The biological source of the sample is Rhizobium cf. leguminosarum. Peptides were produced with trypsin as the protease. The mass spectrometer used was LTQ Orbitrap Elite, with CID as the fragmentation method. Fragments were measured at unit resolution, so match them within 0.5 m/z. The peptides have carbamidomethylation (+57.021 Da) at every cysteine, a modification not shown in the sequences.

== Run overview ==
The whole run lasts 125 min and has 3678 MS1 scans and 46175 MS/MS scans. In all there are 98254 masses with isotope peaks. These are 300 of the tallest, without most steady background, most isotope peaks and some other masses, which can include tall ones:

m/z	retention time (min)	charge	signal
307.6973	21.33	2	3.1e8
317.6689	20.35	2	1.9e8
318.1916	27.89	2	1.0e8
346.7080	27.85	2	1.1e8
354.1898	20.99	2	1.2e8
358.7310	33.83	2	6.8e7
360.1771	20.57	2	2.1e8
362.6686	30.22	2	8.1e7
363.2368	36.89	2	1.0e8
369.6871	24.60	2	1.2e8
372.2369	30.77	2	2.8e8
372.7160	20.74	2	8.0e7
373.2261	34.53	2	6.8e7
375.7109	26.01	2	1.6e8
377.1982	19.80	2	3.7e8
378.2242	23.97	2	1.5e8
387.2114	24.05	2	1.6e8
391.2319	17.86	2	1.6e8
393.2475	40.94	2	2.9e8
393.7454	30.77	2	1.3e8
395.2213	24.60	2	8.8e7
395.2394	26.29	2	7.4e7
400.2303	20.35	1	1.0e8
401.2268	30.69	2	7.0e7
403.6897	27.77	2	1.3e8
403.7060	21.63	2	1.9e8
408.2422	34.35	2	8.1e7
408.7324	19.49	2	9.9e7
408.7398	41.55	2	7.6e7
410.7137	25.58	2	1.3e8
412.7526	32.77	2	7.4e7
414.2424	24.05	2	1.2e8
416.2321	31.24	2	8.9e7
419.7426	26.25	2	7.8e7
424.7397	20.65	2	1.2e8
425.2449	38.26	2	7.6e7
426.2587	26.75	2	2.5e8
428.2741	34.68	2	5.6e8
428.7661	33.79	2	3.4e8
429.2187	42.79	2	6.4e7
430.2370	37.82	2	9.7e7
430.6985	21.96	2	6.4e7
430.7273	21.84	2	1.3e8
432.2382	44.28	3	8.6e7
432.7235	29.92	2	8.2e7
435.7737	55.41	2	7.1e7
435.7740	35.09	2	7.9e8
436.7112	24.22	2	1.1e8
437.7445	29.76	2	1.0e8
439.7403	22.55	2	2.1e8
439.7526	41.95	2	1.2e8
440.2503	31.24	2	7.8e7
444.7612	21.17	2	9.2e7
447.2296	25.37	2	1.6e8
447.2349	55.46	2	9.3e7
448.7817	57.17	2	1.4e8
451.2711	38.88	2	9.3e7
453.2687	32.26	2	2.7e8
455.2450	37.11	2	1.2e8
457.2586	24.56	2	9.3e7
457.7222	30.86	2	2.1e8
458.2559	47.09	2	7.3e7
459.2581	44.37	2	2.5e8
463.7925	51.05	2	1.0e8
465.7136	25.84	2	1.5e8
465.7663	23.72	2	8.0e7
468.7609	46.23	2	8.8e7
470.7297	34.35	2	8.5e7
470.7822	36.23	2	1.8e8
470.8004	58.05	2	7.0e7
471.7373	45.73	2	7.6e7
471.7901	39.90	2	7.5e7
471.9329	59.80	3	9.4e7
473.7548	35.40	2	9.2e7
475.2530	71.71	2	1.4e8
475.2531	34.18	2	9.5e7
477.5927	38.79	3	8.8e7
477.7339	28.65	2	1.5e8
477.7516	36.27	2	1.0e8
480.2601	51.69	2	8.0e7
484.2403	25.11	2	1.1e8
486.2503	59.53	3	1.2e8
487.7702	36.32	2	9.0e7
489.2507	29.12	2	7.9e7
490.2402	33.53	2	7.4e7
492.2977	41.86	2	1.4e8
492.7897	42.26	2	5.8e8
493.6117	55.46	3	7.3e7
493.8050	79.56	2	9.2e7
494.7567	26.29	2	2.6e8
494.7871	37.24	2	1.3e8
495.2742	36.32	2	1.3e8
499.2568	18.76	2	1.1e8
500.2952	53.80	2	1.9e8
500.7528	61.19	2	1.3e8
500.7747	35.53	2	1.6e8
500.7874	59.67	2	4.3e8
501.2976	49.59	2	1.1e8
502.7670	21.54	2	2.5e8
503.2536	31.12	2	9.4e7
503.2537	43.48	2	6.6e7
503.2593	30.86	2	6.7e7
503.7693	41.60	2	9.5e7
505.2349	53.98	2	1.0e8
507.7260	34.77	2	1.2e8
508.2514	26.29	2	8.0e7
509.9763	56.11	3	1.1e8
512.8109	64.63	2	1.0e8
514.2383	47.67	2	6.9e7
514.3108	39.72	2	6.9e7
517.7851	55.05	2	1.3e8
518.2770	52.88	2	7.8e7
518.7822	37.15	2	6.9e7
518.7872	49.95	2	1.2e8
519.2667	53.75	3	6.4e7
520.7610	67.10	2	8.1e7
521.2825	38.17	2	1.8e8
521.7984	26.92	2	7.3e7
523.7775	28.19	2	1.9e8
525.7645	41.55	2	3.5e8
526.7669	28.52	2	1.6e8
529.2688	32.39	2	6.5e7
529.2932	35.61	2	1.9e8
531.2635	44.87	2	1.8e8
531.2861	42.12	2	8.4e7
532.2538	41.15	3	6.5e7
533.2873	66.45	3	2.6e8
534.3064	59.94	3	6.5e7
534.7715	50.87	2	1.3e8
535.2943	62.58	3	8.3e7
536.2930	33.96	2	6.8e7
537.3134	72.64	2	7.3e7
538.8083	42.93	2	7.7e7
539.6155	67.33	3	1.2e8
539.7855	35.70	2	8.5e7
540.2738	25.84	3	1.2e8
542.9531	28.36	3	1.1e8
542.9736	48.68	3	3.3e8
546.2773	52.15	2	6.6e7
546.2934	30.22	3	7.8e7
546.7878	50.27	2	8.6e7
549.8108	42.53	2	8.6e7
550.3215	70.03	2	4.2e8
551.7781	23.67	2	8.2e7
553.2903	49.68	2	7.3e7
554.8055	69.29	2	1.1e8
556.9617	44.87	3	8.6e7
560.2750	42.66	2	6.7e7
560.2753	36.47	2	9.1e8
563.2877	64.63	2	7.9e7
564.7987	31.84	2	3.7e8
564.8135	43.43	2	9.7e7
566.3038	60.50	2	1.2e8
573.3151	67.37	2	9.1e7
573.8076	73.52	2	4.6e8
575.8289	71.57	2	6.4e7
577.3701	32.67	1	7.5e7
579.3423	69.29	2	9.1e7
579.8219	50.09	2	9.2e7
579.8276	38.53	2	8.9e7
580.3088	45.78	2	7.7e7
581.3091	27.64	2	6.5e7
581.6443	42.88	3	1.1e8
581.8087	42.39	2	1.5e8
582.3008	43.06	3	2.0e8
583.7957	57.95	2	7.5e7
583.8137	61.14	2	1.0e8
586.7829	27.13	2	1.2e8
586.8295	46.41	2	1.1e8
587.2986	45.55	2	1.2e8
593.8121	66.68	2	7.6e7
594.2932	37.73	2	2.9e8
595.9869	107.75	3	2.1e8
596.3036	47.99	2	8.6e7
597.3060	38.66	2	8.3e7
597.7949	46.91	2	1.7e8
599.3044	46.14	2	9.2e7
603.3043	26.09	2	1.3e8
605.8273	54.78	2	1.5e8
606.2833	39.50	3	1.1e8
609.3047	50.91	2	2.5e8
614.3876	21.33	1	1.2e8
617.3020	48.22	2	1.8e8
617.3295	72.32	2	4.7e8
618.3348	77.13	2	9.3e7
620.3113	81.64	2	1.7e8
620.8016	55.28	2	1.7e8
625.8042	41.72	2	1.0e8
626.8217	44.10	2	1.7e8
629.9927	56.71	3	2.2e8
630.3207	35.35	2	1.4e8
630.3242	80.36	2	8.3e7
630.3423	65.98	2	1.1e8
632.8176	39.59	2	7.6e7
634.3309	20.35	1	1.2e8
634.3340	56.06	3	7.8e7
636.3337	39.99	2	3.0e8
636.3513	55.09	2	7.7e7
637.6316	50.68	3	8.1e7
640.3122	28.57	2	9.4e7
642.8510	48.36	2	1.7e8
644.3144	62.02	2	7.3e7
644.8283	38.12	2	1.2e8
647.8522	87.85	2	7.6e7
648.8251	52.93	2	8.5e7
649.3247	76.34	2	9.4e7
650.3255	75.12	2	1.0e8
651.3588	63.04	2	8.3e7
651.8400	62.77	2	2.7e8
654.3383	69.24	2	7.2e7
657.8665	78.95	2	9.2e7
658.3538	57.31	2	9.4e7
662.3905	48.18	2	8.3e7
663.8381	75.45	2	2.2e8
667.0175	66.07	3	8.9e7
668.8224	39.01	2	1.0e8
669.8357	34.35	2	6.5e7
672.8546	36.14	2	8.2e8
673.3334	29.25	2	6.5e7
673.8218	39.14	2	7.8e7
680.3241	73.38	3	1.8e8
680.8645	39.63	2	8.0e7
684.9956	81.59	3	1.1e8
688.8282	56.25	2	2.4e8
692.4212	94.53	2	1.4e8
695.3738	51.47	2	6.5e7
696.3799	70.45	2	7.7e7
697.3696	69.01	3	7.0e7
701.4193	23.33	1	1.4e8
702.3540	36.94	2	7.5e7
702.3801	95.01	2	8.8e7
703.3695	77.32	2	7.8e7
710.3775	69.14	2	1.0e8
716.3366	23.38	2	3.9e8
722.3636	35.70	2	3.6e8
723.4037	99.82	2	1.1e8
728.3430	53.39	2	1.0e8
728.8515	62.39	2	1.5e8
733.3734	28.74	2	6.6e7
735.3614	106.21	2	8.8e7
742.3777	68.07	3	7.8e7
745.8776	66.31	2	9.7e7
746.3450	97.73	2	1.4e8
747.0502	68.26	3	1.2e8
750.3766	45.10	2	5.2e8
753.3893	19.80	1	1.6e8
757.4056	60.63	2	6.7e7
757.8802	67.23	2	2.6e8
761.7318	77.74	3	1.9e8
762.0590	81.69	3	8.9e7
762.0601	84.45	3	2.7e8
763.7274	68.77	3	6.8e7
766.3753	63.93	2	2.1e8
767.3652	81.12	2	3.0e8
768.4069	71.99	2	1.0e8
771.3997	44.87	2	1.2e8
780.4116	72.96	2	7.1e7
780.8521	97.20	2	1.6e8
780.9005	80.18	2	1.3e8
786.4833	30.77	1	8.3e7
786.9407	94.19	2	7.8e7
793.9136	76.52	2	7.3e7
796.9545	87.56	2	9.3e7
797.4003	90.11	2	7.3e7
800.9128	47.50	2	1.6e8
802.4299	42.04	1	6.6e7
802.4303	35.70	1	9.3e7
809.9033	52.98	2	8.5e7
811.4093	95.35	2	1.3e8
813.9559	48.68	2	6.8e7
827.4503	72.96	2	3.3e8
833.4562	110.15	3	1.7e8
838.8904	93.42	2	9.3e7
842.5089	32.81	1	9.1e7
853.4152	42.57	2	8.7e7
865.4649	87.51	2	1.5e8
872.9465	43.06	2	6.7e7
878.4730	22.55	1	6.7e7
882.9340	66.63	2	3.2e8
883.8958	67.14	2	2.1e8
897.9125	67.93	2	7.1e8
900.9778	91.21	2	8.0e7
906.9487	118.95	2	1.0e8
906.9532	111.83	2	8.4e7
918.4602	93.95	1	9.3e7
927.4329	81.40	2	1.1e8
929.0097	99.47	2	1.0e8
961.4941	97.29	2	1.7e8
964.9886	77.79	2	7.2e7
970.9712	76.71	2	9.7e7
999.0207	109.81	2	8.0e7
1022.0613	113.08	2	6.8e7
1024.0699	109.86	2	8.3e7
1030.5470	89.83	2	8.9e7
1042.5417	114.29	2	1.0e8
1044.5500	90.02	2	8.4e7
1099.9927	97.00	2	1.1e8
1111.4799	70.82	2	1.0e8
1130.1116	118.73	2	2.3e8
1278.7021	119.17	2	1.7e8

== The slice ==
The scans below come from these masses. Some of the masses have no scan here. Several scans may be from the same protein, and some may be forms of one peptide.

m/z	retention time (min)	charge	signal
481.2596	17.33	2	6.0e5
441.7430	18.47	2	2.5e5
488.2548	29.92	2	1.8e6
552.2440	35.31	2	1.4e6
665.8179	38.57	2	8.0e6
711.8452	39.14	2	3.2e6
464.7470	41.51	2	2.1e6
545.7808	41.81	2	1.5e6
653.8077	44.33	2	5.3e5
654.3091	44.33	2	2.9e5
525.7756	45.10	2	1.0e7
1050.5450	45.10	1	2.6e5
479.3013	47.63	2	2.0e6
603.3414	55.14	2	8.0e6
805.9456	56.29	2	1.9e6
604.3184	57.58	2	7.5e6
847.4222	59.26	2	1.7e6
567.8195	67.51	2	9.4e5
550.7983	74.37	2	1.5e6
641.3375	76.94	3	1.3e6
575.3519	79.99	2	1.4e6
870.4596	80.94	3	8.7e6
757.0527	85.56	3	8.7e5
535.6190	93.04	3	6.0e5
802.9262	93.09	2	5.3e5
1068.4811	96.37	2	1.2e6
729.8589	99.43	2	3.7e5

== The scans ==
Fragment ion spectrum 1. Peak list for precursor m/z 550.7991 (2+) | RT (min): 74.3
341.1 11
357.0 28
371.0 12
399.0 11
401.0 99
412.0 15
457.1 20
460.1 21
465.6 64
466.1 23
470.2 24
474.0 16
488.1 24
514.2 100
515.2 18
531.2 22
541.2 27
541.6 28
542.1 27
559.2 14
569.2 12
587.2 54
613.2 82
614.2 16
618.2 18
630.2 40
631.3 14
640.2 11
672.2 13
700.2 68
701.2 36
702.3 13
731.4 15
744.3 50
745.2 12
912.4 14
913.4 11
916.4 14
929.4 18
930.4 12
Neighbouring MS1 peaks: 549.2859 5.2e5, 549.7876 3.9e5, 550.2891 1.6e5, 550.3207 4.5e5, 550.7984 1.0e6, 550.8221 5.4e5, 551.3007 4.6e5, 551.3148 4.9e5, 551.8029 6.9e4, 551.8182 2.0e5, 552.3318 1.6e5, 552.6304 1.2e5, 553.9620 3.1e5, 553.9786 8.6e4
Candidate: IGWMVLPER
Assignment confidence: very high, 99%
Other candidates: n/a
Peak labels:
357.0 → b3
401.0 → y3
460.1 → a4
465.6 → y7++
470.2 → b4-H2O
488.1 → b4
514.2 → y4
515.2 → y4 isotope
541.6 → prec-H2O++
559.2 → a5
569.2 → b5-H2O
587.2 → b5
613.2 → y5
614.2 → y5 isotope
672.2 → a6
700.2 → b6
701.2 → b6 isotope
744.3 → y6
745.2 → y6 isotope
912.4 → y7-H2O

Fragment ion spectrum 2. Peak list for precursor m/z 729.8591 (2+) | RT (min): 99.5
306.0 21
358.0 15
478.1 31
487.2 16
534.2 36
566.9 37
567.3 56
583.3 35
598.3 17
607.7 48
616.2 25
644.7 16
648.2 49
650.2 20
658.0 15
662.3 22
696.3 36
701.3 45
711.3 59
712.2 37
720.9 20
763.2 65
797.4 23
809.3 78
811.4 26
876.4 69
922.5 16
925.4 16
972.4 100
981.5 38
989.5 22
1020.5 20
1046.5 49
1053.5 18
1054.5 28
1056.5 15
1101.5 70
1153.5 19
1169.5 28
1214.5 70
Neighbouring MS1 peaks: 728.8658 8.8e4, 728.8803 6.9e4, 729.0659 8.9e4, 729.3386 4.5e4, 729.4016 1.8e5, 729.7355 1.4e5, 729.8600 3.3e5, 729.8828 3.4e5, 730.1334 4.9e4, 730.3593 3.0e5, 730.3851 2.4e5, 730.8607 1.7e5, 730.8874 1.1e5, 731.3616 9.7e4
Candidate: MLLEYFQMIDR
Assignment confidence: very high, 99%
Other candidates: n/a
Peak labels:
358.0 → b3
487.2 → b4
534.2 → y4
607.7 → y9++
650.2 → b5
662.3 → y5
720.9 → prec-H2O++
797.4 → b6
809.3 → y6
925.4 → b7
972.4 → y7
1056.5 → b8
1101.5 → y8
1169.5 → b9
1214.5 → y9

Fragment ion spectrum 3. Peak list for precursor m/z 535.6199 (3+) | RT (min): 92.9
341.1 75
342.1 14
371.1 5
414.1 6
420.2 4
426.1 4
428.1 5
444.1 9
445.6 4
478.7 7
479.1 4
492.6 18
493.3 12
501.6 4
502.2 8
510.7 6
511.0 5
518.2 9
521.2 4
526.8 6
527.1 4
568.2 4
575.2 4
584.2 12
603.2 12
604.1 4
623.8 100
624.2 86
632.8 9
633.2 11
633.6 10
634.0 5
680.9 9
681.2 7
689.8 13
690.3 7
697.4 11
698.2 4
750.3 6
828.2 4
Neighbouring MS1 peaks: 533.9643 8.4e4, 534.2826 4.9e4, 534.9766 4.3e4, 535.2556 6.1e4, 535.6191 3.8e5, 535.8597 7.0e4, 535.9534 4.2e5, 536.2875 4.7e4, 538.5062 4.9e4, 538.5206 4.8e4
Candidate: HLVSFIGTFFDPPK
Assignment confidence: very high, 99%
Other candidates: n/a
Peak labels:
341.1 → y3
426.1 → y7++
492.6 → b9-H2O++
584.2 → b5
603.2 → y5
604.1 → y5 isotope
623.8 → b11-H2O++
633.2 → b11++
697.4 → b6
698.2 → b6 isotope
750.3 → y6

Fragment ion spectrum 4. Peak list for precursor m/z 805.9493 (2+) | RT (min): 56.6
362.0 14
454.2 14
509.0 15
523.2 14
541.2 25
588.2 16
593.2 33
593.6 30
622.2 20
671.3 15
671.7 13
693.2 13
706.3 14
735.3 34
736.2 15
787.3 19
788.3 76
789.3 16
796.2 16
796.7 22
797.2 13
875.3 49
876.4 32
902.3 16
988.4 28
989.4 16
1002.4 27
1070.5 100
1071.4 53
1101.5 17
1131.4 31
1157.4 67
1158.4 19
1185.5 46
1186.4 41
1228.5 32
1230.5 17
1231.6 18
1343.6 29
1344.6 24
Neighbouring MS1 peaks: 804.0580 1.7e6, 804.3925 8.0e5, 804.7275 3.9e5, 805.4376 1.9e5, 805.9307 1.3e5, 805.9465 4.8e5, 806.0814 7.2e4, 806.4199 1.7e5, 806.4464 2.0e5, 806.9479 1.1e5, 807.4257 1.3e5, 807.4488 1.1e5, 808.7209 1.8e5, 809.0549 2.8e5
Candidate: GVLLASPANPTGTVTGR
Assignment confidence: high, 90%
Other candidates: n/a
Peak labels:
454.2 → b5
523.2 → b6-H2O
541.2 → b6
671.3 → y14++
788.3 → y8
789.3 → y8 isotope
796.7 → prec-H2O++
902.3 → y9
1070.5 → y11
1071.4 → y11 isotope
1157.4 → y12
1158.4 → y12 isotope
1228.5 → y13

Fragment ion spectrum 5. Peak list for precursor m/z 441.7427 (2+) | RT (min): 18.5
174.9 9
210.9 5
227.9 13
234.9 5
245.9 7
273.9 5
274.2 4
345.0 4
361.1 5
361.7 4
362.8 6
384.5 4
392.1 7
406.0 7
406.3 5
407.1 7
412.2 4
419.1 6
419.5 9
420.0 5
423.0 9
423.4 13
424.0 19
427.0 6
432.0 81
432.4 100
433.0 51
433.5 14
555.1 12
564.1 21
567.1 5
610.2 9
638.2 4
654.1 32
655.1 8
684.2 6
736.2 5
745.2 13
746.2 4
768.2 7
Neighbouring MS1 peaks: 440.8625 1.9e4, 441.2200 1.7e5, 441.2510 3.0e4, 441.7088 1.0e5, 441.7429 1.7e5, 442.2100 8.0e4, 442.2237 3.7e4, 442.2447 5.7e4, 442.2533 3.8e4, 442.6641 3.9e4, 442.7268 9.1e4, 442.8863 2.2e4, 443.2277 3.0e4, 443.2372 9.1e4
Candidate: none found

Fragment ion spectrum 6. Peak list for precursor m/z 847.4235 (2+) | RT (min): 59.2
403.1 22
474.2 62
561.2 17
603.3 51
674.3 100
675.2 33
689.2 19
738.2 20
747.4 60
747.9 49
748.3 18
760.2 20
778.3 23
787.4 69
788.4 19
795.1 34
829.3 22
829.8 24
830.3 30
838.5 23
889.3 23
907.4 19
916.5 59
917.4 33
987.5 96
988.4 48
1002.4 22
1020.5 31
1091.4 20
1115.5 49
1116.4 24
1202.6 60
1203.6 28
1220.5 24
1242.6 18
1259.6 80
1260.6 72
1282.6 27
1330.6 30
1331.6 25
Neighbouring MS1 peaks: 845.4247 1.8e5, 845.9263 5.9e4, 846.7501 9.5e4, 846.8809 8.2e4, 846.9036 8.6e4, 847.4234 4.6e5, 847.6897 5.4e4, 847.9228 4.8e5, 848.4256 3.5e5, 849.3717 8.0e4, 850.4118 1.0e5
Candidate: LSYAGSQAEIAEAVER
Assignment confidence: very high, 99%
Other candidates: n/a
Peak labels:
403.1 → y3
474.2 → y4 or b5-H2O
561.2 → b6-H2O
603.3 → y5
674.3 → y6
675.2 → y6 isotope
689.2 → b7-H2O
747.4 → y14++
778.3 → b8
787.4 → y7
788.4 → y7 isotope
838.5 → prec-H2O++
889.3 → b9-H2O
907.4 → b9
916.5 → y8
917.4 → y8 isotope
987.5 → y9
988.4 → y9 isotope
1002.4 → b10-H2O
1020.5 → b10
1091.4 → b11
1115.5 → y10
1116.4 → y10 isotope
1202.6 → y11
1203.6 → y11 isotope
1220.5 → b12
1242.6 → y12-NH3
1259.6 → y12
1260.6 → y12 isotope
1330.6 → y13
1331.6 → y13 isotope

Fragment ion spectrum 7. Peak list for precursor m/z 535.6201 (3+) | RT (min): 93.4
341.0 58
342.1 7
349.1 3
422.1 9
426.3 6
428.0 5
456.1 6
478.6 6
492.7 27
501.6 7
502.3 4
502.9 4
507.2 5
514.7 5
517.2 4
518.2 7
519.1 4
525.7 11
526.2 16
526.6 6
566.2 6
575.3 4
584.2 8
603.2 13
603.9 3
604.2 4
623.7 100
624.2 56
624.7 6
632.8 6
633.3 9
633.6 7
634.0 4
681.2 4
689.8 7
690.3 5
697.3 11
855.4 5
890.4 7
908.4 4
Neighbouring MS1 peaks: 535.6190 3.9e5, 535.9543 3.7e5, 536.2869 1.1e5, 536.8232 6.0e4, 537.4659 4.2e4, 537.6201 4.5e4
The same precursor as scan 3. Recurring here: scan 3's b5, b6, b11++, y3, y5 and y7++.
Candidate: HLVSFIGTFFDPPK
Assignment confidence: very high, 99%
Other candidates: n/a
Peak labels:
341.0 → y3
349.1 → b6++
426.3 → y7++
456.1 → y4
492.7 → b9-H2O++
501.6 → b9++
575.3 → b10++
584.2 → b5
603.2 → y5
623.7 → b11-H2O++
633.3 → b11++
681.2 → b12++
697.3 → b6
855.4 → b8
908.4 → y8

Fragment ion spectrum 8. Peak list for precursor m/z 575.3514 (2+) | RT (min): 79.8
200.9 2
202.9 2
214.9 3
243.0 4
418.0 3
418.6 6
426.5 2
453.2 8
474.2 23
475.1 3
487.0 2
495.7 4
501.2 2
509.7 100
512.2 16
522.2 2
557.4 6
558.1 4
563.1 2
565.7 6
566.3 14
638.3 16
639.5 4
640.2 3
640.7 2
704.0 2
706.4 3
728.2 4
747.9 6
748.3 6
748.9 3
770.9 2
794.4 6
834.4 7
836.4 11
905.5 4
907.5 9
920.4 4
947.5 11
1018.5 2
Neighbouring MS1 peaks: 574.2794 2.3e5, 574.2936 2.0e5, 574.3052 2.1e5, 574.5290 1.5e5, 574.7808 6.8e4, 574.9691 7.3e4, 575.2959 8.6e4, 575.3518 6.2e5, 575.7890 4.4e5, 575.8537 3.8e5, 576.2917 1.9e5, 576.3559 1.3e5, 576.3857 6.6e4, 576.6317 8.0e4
Candidate: LEIRPPQLAL
Assignment confidence: low, 50%
Other candidates: IEIRPPQLAL (low, 50%)
Peak labels, assuming the first:
202.9 → y2
243.0 → b2
474.2 → b8++
509.7 → b9++ or y9-H2O++
512.2 → b4
566.3 → prec-H2O++
638.3 → y6
639.5 → y6 isotope
706.4 → b6
794.4 → y7
834.4 → b7
907.5 → y8
947.5 → b8

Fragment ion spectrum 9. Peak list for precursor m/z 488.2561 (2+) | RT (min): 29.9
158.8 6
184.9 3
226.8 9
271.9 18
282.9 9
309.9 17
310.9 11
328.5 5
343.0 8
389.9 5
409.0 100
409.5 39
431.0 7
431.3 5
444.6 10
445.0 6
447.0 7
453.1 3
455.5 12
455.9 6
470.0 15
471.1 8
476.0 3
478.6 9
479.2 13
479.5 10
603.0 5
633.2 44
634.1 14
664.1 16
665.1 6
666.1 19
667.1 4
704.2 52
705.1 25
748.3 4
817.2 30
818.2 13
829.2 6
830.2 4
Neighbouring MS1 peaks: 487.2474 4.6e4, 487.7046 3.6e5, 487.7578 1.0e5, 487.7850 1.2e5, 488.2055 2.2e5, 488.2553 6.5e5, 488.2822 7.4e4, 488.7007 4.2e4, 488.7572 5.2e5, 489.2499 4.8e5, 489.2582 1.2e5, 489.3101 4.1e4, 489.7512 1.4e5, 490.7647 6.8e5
Candidate: SALAWHYK
Assignment confidence: very high, 99%
Other candidates: n/a
Peak labels:
271.9 → b3
309.9 → y2
343.0 → b4
409.0 → y6++
444.6 → y7++
447.0 → y3
479.2 → prec-H2O++
633.2 → y4
634.1 → y4 isotope
666.1 → b6
667.1 → b6 isotope
704.2 → y5
705.1 → y5 isotope
817.2 → y6
818.2 → y6 isotope
829.2 → b7
830.2 → b7 isotope

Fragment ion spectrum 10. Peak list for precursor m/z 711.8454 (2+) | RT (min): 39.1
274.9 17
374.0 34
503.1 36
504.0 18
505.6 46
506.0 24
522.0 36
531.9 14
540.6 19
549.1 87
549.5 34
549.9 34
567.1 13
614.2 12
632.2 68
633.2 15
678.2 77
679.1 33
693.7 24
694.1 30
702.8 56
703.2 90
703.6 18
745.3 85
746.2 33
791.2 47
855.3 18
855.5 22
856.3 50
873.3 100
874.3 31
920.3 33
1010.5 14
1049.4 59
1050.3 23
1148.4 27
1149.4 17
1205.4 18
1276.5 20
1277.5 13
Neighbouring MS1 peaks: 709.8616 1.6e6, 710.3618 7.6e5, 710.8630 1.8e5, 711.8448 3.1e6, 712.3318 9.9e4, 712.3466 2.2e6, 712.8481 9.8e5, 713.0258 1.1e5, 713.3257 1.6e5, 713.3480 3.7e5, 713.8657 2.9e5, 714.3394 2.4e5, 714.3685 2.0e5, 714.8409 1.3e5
Candidate: none found

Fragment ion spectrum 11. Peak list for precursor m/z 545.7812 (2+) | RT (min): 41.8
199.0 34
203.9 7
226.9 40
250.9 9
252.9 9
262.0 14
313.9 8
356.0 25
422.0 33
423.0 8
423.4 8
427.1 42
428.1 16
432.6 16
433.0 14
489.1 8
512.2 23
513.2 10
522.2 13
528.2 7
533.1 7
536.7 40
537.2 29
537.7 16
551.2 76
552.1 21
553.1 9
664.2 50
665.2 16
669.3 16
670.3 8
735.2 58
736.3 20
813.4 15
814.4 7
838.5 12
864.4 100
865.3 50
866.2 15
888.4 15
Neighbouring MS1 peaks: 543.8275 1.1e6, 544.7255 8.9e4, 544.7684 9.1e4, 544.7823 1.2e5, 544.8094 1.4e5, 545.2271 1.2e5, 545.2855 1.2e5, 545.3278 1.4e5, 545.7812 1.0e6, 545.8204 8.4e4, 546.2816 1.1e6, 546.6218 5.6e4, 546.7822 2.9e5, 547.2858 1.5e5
Candidate: LLEAIECSR
Assignment confidence: very high, 99%
Other candidates: n/a
Peak labels:
199.0 → a2
226.9 → b2
262.0 → y2
356.0 → b3
422.0 → y3
423.0 → y3 isotope
427.1 → b4
428.1 → b4 isotope
432.6 → y7++
489.1 → y8++
522.2 → b5-H2O
533.1 → y4-H2O
536.7 → prec-H2O++
551.2 → y4
552.1 → y4 isotope
664.2 → y5
665.2 → y5 isotope
669.3 → b6
670.3 → b6 isotope
735.2 → y6
736.3 → y6 isotope
864.4 → y7
865.3 → y7 isotope
888.4 → a8

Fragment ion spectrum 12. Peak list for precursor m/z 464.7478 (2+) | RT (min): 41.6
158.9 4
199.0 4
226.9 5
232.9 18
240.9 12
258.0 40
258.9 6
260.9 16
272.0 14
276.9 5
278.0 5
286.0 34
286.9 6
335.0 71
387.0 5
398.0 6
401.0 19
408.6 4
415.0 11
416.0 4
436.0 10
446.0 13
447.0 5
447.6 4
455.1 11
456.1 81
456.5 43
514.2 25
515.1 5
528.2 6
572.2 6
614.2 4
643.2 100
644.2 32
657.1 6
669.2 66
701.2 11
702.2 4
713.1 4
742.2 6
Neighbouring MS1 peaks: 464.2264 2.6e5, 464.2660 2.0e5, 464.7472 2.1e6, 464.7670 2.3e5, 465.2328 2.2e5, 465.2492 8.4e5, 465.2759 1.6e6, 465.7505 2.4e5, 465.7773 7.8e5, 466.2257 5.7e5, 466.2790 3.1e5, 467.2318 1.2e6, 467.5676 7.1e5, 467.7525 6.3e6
Candidate: WVEIEPR
Assignment confidence: very high, 99%
Other candidates: n/a
Peak labels:
258.0 → a2
272.0 → y2
286.0 → b2
387.0 → a3
398.0 → b3-NH3
401.0 → y3
415.0 → b3
416.0 → b3 isotope
456.5 → prec-NH3++
514.2 → y4
515.1 → y4 isotope
528.2 → b4
643.2 → y5
644.2 → y5 isotope
657.1 → b5
742.2 → y6

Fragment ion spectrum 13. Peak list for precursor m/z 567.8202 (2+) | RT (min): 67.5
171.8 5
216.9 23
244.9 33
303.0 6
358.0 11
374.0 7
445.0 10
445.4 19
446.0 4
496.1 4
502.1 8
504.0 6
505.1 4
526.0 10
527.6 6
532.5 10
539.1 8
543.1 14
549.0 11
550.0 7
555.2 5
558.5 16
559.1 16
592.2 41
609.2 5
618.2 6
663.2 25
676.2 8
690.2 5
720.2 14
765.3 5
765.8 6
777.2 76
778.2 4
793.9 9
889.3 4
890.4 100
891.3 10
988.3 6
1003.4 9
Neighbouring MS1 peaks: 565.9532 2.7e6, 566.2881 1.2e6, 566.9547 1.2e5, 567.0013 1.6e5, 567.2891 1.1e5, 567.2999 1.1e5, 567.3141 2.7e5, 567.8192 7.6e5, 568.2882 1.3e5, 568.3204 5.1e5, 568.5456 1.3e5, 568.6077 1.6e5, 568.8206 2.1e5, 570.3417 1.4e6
Candidate: MLINAFAAGVK
Assignment confidence: very high, 99%
Other candidates: n/a
Peak labels:
216.9 → a2
244.9 → b2
303.0 → y3
358.0 → b3
374.0 → y4
445.0 → y5
445.4 → y9++
502.1 → y10++
526.0 → b5-NH3
543.1 → b5
558.5 → prec-H2O++
592.2 → y6
663.2 → y7
690.2 → b6
777.2 → y8
778.2 → y8 isotope
889.3 → b9
890.4 → y9
891.3 → y9 isotope
988.3 → b10
1003.4 → y10

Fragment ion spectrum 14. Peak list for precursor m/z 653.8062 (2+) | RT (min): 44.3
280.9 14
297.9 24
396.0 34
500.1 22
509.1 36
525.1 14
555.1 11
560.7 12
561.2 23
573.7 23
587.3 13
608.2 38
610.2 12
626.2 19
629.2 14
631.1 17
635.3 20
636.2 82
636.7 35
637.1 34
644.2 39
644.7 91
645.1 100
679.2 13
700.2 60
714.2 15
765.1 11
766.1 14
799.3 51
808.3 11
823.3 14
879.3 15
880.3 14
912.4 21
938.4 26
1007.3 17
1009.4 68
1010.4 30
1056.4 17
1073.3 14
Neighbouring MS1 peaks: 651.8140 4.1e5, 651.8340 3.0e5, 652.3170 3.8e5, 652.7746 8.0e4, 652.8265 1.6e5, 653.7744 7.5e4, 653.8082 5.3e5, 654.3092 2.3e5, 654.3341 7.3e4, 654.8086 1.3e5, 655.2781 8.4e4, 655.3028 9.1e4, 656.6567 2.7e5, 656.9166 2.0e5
Candidate: CHADFDTLLSK
Assignment confidence: very high, 99%
Other candidates: n/a
Peak labels:
297.9 → b2
561.2 → y5
573.7 → y10++
631.1 → b5
645.1 → prec-H2O++
823.3 → y7
938.4 → y8
1009.4 → y9
1010.4 → y9 isotope
1073.3 → b9

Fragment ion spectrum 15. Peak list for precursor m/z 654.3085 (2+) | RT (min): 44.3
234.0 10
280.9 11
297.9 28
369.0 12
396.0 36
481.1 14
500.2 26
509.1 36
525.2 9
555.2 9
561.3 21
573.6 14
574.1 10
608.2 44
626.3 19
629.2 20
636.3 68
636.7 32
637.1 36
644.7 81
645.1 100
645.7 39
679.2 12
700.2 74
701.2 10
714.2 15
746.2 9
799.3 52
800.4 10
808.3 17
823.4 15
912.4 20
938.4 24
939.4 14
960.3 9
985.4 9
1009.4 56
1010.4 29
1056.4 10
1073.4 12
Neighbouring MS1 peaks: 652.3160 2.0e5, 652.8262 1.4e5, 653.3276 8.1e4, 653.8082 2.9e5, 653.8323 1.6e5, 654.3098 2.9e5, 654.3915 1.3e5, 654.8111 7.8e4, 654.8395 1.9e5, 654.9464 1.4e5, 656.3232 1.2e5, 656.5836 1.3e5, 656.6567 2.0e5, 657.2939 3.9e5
Candidate: CHADFDTLLSK selected as M+1
Assignment confidence: very high, 99%
Other candidates: n/a
Peak labels:
234.0 → y2
297.9 → b2
369.0 → b3
561.3 → y5
573.6 → y10++
645.1 → prec-H2O++
746.2 → b6
823.4 → y7
938.4 → y8
939.4 → y8 isotope
960.3 → b8
1009.4 → y9
1010.4 → y9 isotope
1073.4 → b9

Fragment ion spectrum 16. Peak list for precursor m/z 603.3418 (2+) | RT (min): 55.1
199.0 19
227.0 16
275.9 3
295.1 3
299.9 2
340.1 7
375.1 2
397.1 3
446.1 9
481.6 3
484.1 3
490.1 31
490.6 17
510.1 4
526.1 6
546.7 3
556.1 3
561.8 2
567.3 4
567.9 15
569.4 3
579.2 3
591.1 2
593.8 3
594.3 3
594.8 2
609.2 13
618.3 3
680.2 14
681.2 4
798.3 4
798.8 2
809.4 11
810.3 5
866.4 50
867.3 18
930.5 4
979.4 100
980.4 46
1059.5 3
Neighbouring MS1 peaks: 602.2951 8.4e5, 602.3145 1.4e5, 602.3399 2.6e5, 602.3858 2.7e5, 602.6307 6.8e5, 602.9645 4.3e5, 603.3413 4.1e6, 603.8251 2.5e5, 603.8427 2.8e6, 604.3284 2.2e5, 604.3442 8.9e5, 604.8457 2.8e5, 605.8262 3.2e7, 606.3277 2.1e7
Candidate: LIIGEAYAVEK
Assignment confidence: very high, 99%
Other candidates: n/a
Peak labels:
199.0 → a2
227.0 → b2
340.1 → b3
375.1 → y3
397.1 → b4
446.1 → y4
490.1 → y9++
526.1 → b5
546.7 → y10++
579.2 → b6-H2O
591.1 → y5-H2O
594.3 → prec-H2O++
609.2 → y5
680.2 → y6
681.2 → y6 isotope
809.4 → y7
810.3 → y7 isotope
866.4 → y8
867.3 → y8 isotope
930.5 → b9
979.4 → y9
980.4 → y9 isotope
1059.5 → b10

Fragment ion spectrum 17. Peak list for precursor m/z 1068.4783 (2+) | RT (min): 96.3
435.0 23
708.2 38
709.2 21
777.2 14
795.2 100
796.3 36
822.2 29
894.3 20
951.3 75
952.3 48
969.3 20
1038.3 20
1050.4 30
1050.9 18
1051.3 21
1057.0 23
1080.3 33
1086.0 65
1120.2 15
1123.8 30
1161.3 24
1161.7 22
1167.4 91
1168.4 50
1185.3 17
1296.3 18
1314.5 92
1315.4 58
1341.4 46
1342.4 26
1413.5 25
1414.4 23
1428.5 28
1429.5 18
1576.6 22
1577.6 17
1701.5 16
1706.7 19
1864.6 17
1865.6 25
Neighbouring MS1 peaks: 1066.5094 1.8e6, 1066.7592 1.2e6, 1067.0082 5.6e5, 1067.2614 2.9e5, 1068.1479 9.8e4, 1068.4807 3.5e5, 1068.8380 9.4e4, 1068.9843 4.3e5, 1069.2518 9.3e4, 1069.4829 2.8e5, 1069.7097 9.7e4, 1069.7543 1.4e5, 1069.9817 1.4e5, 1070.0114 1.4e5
Candidate: EGMIEYVFSEGVSGTDYPR
Assignment confidence: very high, 99%
Other candidates: n/a
Peak labels:
435.0 → y3
708.2 → y6
709.2 → y6 isotope
777.2 → y7-H2O
795.2 → y7
796.3 → y7 isotope
822.2 → b7
894.3 → y8
951.3 → y9
952.3 → y9 isotope
969.3 → b8
1038.3 → b9-H2O
1080.3 → y10
1167.4 → y11
1168.4 → y11 isotope
1185.3 → b10
1314.5 → y12
1315.4 → y12 isotope
1341.4 → b12
1342.4 → b12 isotope
1413.5 → y13
1414.4 → y13 isotope
1428.5 → b13
1429.5 → b13 isotope
1576.6 → y14
1577.6 → y14 isotope
1701.5 → b16
1864.6 → b17
1865.6 → b17 isotope

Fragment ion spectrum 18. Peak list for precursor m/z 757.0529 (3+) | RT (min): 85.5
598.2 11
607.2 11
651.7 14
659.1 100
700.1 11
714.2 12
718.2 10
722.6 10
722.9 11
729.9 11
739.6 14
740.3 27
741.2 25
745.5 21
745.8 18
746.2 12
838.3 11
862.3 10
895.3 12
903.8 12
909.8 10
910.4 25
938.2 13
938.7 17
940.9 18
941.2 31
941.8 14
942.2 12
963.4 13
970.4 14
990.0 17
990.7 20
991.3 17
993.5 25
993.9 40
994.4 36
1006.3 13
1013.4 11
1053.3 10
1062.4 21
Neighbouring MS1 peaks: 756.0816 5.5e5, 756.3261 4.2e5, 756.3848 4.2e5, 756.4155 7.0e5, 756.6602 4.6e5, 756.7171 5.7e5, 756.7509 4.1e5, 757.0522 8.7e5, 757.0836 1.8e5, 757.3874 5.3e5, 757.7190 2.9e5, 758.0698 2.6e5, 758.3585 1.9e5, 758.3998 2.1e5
Candidate: none found

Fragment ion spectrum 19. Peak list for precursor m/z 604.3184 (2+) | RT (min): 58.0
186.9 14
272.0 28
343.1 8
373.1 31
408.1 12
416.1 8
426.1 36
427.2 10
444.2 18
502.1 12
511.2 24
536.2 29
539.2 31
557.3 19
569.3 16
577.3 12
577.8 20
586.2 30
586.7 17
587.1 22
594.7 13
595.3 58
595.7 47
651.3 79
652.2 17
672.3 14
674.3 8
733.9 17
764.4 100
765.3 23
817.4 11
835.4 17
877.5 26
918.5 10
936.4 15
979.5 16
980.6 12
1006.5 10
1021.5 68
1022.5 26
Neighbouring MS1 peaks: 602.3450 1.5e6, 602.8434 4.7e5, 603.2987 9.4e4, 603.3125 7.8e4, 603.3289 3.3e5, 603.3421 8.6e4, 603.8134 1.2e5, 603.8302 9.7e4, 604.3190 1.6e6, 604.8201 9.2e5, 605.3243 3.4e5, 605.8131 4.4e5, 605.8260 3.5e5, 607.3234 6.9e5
Candidate: SVGSLIDYTPR
Assignment confidence: very high, 99%
Other candidates: n/a
Peak labels:
186.9 → b2
272.0 → y2
373.1 → y3
416.1 → a5
426.1 → b5-H2O
427.2 → b5-H2O isotope
444.2 → b5
511.2 → y9++
536.2 → y4
539.2 → b6-H2O
557.3 → b6
595.3 → prec-H2O++
651.3 → y5
652.2 → y5 isotope
672.3 → b7
764.4 → y6
765.3 → y6 isotope
817.4 → b8-H2O
835.4 → b8
877.5 → y7
918.5 → b9-H2O
936.4 → b9
1021.5 → y9
1022.5 → y9 isotope

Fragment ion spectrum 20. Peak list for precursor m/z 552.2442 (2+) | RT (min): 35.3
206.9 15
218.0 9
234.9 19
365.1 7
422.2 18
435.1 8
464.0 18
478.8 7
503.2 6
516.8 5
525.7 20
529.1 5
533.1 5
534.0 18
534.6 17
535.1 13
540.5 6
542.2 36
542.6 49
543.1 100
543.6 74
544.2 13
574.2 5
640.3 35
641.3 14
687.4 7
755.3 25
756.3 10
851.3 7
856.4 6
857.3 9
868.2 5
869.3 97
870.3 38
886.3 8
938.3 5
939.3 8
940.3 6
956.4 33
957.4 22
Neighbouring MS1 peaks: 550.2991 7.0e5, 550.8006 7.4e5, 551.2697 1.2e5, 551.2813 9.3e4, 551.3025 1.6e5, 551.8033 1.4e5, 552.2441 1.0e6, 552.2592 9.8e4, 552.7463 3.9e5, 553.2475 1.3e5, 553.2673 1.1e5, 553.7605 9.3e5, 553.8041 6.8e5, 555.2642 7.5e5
Candidate: FSNDSMGFAK
Assignment confidence: very high, 99%
Other candidates: n/a
Peak labels:
206.9 → a2
218.0 → y2 or b2-NH3
234.9 → b2
365.1 → y3
422.2 → y4
435.1 → y8++
464.0 → b4
478.8 → y9++
533.1 → b5-H2O
543.1 → prec-H2O++
640.3 → y6
641.3 → y6 isotope
755.3 → y7
756.3 → y7 isotope
851.3 → y8-H2O
868.2 → b8-H2O
869.3 → y8
870.3 → y8 isotope
886.3 → b8
938.3 → y9-H2O
956.4 → y9

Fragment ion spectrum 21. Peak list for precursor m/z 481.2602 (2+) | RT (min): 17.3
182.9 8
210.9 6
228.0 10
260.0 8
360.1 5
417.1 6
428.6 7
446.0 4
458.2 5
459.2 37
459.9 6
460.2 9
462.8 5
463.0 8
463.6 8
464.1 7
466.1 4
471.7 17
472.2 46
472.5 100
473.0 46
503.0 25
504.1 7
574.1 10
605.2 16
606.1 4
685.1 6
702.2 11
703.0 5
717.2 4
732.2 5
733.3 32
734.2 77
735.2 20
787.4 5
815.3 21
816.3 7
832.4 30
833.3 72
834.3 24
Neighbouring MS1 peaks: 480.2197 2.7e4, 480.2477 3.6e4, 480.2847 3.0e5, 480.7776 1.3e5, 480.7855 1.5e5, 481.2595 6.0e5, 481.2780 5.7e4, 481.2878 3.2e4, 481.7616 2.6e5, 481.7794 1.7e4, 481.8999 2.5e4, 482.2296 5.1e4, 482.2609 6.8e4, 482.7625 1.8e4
Candidate: KVCDAQLK
Assignment confidence: very high, 99%
Other candidates: n/a
Peak labels:
210.9 → b2-NH3
228.0 → b2
260.0 → y2
360.1 → a3
417.1 → y7++
459.2 → y4
472.5 → prec-H2O++
473.0 → prec-NH3++
503.0 → b4
504.1 → b4 isotope
574.1 → b5 or y5
685.1 → b6-NH3
702.2 → b6
703.0 → b6 isotope
717.2 → y6-NH3
734.2 → y6
735.2 → y6 isotope
787.4 → a7
815.3 → b7
833.3 → y7
834.3 → y7 isotope

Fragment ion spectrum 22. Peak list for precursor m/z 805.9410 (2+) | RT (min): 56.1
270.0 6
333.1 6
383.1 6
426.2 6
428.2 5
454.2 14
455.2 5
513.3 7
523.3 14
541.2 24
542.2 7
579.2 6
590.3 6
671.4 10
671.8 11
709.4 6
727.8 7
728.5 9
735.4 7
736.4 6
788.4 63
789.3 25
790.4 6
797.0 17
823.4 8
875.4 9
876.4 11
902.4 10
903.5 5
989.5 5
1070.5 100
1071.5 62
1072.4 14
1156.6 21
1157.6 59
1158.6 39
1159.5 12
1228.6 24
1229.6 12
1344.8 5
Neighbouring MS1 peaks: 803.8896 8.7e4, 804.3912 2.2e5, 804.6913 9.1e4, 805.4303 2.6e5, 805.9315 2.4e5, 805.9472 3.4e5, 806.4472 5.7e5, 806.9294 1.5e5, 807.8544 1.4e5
Same precursor as scan 4 and at about the same time. Shared peaks include scan 4's b5, b6, y8, y9, y11, y12, y13 and y14++.
Candidate: GVLLASPANPTGTVTGR
Assignment confidence: high, 90%
Other candidates: n/a
Peak labels:
270.0 → b3
333.1 → y3
383.1 → b4
426.2 → a5
454.2 → b5
455.2 → b5 isotope
513.3 → a6
523.3 → b6-H2O
541.2 → b6
542.2 → b6 isotope
579.2 → y12++
590.3 → y6
671.8 → y14++
709.4 → b8
727.8 → y15++
788.4 → y8
789.3 → y8 isotope
797.0 → prec-H2O++
823.4 → b9
902.4 → y9
1070.5 → y11
1071.5 → y11 isotope
1157.6 → y12
1158.6 → y12 isotope
1228.6 → y13
1229.6 → y13 isotope

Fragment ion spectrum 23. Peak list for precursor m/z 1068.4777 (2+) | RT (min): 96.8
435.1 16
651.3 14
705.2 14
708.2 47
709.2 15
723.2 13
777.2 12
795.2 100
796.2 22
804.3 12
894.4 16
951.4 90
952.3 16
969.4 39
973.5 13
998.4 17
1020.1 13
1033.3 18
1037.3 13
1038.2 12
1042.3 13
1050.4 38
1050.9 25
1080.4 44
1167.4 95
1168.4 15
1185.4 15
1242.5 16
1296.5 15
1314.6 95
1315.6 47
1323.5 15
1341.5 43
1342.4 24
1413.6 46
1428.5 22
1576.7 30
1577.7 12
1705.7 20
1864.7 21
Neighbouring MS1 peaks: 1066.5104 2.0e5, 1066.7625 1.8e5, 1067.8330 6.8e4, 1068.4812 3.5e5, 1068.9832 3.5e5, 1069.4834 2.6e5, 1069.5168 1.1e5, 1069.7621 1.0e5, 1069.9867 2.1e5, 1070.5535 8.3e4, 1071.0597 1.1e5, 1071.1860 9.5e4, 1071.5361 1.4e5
The same precursor as scan 17. Recurring here: that scan's y7, y8, y9, y10, y11, y12, y13 and y14.
Candidate: EGMIEYVFSEGVSGTDYPR
Assignment confidence: very high, 99%
Other candidates: n/a
Peak labels:
435.1 → y3
651.3 → y5
705.2 → b6-H2O
708.2 → y6
709.2 → y6 isotope
723.2 → b6
777.2 → y7-H2O
795.2 → y7
796.2 → y7 isotope
804.3 → b7-H2O
894.4 → y8
951.4 → y9
952.3 → y9 isotope
969.4 → b8
1080.4 → y10
1167.4 → y11
1168.4 → y11 isotope
1185.4 → b10
1242.5 → b11
1296.5 → y12-H2O
1314.6 → y12
1315.6 → y12 isotope
1323.5 → b12-H2O
1341.5 → b12
1342.4 → b12 isotope
1413.6 → y13
1428.5 → b13
1576.7 → y14
1577.7 → y14 isotope
1705.7 → y15
1864.7 → b17

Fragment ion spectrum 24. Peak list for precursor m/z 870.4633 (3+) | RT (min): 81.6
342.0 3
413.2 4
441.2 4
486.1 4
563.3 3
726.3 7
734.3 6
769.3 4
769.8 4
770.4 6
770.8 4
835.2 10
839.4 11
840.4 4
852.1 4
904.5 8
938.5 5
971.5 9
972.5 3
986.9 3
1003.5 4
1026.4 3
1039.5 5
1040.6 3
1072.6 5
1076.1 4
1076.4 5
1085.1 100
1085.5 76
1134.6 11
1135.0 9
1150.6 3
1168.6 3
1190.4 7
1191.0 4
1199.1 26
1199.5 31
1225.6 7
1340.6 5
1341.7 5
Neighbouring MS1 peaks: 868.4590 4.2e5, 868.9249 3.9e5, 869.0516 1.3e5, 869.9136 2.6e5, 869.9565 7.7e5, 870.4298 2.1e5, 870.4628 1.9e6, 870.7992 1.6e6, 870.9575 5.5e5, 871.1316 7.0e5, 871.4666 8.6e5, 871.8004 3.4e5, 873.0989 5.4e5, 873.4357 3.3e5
Candidate: VLEVPVTAETHFTLTPQSLEAAQK
Assignment confidence: high, 90%
Other candidates: n/a
Peak labels:
342.0 → b3
441.2 → b4
769.3 → b14++
938.5 → b9
971.5 → y9
972.5 → y9 isotope
986.9 → y18++
1039.5 → b10
1040.6 → b10 isotope
1072.6 → y10
1076.1 → y20-H2O++
1085.1 → y20++
1134.6 → y21++
1199.5 → y22++

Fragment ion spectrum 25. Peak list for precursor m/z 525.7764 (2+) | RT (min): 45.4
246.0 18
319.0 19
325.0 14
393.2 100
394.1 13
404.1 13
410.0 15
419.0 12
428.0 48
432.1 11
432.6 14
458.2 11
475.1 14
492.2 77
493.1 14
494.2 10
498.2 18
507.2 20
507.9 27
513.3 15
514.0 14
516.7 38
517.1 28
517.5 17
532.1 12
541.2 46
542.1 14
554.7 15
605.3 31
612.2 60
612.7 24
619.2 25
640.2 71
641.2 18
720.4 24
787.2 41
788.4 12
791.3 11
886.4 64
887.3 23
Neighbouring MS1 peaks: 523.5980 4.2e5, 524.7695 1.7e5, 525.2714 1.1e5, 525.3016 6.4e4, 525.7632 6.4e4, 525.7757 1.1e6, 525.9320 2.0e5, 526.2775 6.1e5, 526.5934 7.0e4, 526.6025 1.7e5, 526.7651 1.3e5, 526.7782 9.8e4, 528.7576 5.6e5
Candidate: EGGSDIVFVK
Assignment confidence: very high, 99%
Other candidates: n/a
Peak labels:
246.0 → y2
393.2 → y3
394.1 → y3 isotope
428.0 → b5-H2O
492.2 → y4
493.1 → y4 isotope
516.7 → prec-H2O++
541.2 → b6-H2O
542.1 → b6-H2O isotope
605.3 → y5
640.2 → b7-H2O
641.2 → b7-H2O isotope
720.4 → y6
787.2 → b8-H2O
886.4 → b9-H2O
887.3 → b9-H2O isotope

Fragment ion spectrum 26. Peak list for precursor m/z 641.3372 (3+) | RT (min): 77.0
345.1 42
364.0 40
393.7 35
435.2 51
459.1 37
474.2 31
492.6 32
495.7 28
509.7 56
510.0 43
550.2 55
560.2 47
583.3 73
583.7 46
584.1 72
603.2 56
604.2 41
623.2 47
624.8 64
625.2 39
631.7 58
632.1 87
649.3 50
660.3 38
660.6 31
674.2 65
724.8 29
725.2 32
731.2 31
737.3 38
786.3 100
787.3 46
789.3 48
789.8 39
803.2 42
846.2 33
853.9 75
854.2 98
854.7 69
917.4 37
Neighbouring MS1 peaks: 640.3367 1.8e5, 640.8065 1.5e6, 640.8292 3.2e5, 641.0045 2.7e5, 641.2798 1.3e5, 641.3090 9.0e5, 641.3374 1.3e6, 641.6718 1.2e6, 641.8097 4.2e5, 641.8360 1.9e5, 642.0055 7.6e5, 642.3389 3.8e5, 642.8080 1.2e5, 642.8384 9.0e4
Candidate: LPHPYVLGLEEAEEGLR
Assignment confidence: high, 90%
Other candidates: n/a
Peak labels:
345.1 → y3
474.2 → y4
495.7 → b9++
560.2 → b10++
603.2 → y5
624.8 → b11++
660.3 → b12++
674.2 → y6
724.8 → b13++
789.3 → b14++
803.2 → y7

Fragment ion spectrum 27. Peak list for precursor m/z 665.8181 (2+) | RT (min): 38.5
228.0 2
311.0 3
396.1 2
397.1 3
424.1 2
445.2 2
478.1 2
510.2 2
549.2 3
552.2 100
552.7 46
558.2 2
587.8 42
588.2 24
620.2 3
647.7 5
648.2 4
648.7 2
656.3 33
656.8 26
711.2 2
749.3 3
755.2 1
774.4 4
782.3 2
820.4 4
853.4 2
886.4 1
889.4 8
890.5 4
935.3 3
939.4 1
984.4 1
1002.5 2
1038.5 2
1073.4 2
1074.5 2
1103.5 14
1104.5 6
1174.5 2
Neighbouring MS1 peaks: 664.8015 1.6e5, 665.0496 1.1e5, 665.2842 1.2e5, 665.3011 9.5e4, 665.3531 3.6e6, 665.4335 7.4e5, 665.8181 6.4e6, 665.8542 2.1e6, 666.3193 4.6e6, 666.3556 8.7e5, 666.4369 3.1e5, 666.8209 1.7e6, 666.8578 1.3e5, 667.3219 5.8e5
Candidate: GVAPADAEAAMEAK
Assignment confidence: very high, 99%
Other candidates: n/a
Peak labels:
396.1 → b5
478.1 → y4
549.2 → y5
552.2 → y11++
587.8 → y12++
620.2 → y6
656.8 → prec-H2O++
749.3 → y7
782.3 → b9
820.4 → y8
853.4 → b10
935.3 → y9
984.4 → b11
1103.5 → y11
1104.5 → y11 isotope
1174.5 → y12

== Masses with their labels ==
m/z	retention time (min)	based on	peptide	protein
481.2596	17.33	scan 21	KVCDAQLK	3-hydroxyacyl-[acyl-carrier-protein] dehydratase (A0AAE2SVV9)
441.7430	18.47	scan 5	unassigned	-
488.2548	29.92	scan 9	SALAWHYK	aspartate transaminase (A0A154IBW3)
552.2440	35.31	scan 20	FSNDSMGFAK	a variant or close relative of aspartate transaminase (A0A154IBW3)
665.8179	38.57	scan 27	GVAPADAEAAMEAK	a variant or close relative of BMP family ABC transporter substrate-binding protein (A0A179BPB7)
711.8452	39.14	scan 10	unassigned	-
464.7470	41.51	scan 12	WVEIEPR	a variant or close relative of Gfo/Idh/MocA family oxidoreductase (A0ABD7PPG5)
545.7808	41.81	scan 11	LLEAIECSR	Gfo/Idh/MocA family oxidoreductase (A0ABD7PPG5)
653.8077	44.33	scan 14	CHADFDTLLSK	Gfo/Idh/MocA family oxidoreductase (A0ABD7PPG5)
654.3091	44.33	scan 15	CHADFDTLLSK selected as M+1	Gfo/Idh/MocA family oxidoreductase (A0ABD7PPG5)
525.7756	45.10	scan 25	EGGSDIVFVK	BMP family ABC transporter substrate-binding protein (A0A179BPB7)
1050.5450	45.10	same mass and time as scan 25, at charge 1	EGGSDIVFVK	BMP family ABC transporter substrate-binding protein (A0A179BPB7)
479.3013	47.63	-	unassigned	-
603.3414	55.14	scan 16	LIIGEAYAVEK	BMP family ABC transporter substrate-binding protein (A0A179BPB7)
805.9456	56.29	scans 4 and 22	GVLLASPANPTGTVTGR	aspartate transaminase (A0A154IBW3)
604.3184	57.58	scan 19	SVGSLIDYTPR	BMP family ABC transporter substrate-binding protein (A0A179BPB7)
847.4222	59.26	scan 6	LSYAGSQAEIAEAVER	aspartate transaminase (A0A154IBW3)
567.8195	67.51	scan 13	MLINAFAAGVK	BMP family ABC transporter substrate-binding protein (A0A179BPB7)
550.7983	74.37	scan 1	IGWMVLPER	aspartate transaminase (A0A154IBW3)
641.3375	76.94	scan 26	LPHPYVLGLEEAEEGLR	Gfo/Idh/MocA family oxidoreductase (A0ABD7PPG5)
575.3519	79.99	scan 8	LEIRPPQLAL (I or L uncertain)	Gfo/Idh/MocA family oxidoreductase (A0ABD7PPG5)
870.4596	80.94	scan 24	VLEVPVTAETHFTLTPQSLEAAQK	aspartate transaminase (A0A154IBW3)
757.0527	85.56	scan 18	unassigned	-
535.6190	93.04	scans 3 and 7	HLVSFIGTFFDPPK	BMP family ABC transporter substrate-binding protein (A0A179BPB7)
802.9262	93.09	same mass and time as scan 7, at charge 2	HLVSFIGTFFDPPK	BMP family ABC transporter substrate-binding protein (A0A179BPB7)
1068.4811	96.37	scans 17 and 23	EGMIEYVFSEGVSGTDYPR	BMP family ABC transporter substrate-binding protein (A0A179BPB7)
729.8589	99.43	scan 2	MLLEYFQMIDR	3-hydroxyacyl-[acyl-carrier-protein] dehydratase (A0AAE2SVV9)

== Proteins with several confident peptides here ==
- Scans 1, 4, 6, 9, 20, 22 and 24: 6 peptides of aspartate transaminase (A4A59_04710, A0A154IBW3, Rhizobium leguminosarum) or of its close relatives.
- Scans 2 and 21: 2 peptides of 3-hydroxyacyl-[acyl-carrier-protein] dehydratase (GGE16_002016, A0AAE2SVV9, Rhizobium leguminosarum). These scans cover residues 29-39 and 146-153 of its 188 residues.
- Scans 3, 7, 13, 16, 17, 19, 23, 25 and 27: 7 peptides of BMP family ABC transporter substrate-binding protein (A4U53_25090, A0A179BPB7, Rhizobium leguminosarum) or of its close relatives.
- Scans 8, 11, 12, 14, 15 and 26: 5 peptides of Gfo/Idh/MocA family oxidoreductase (ELI19_06525, A0ABD7PPG5, Rhizobium leguminosarum) or of its close relatives.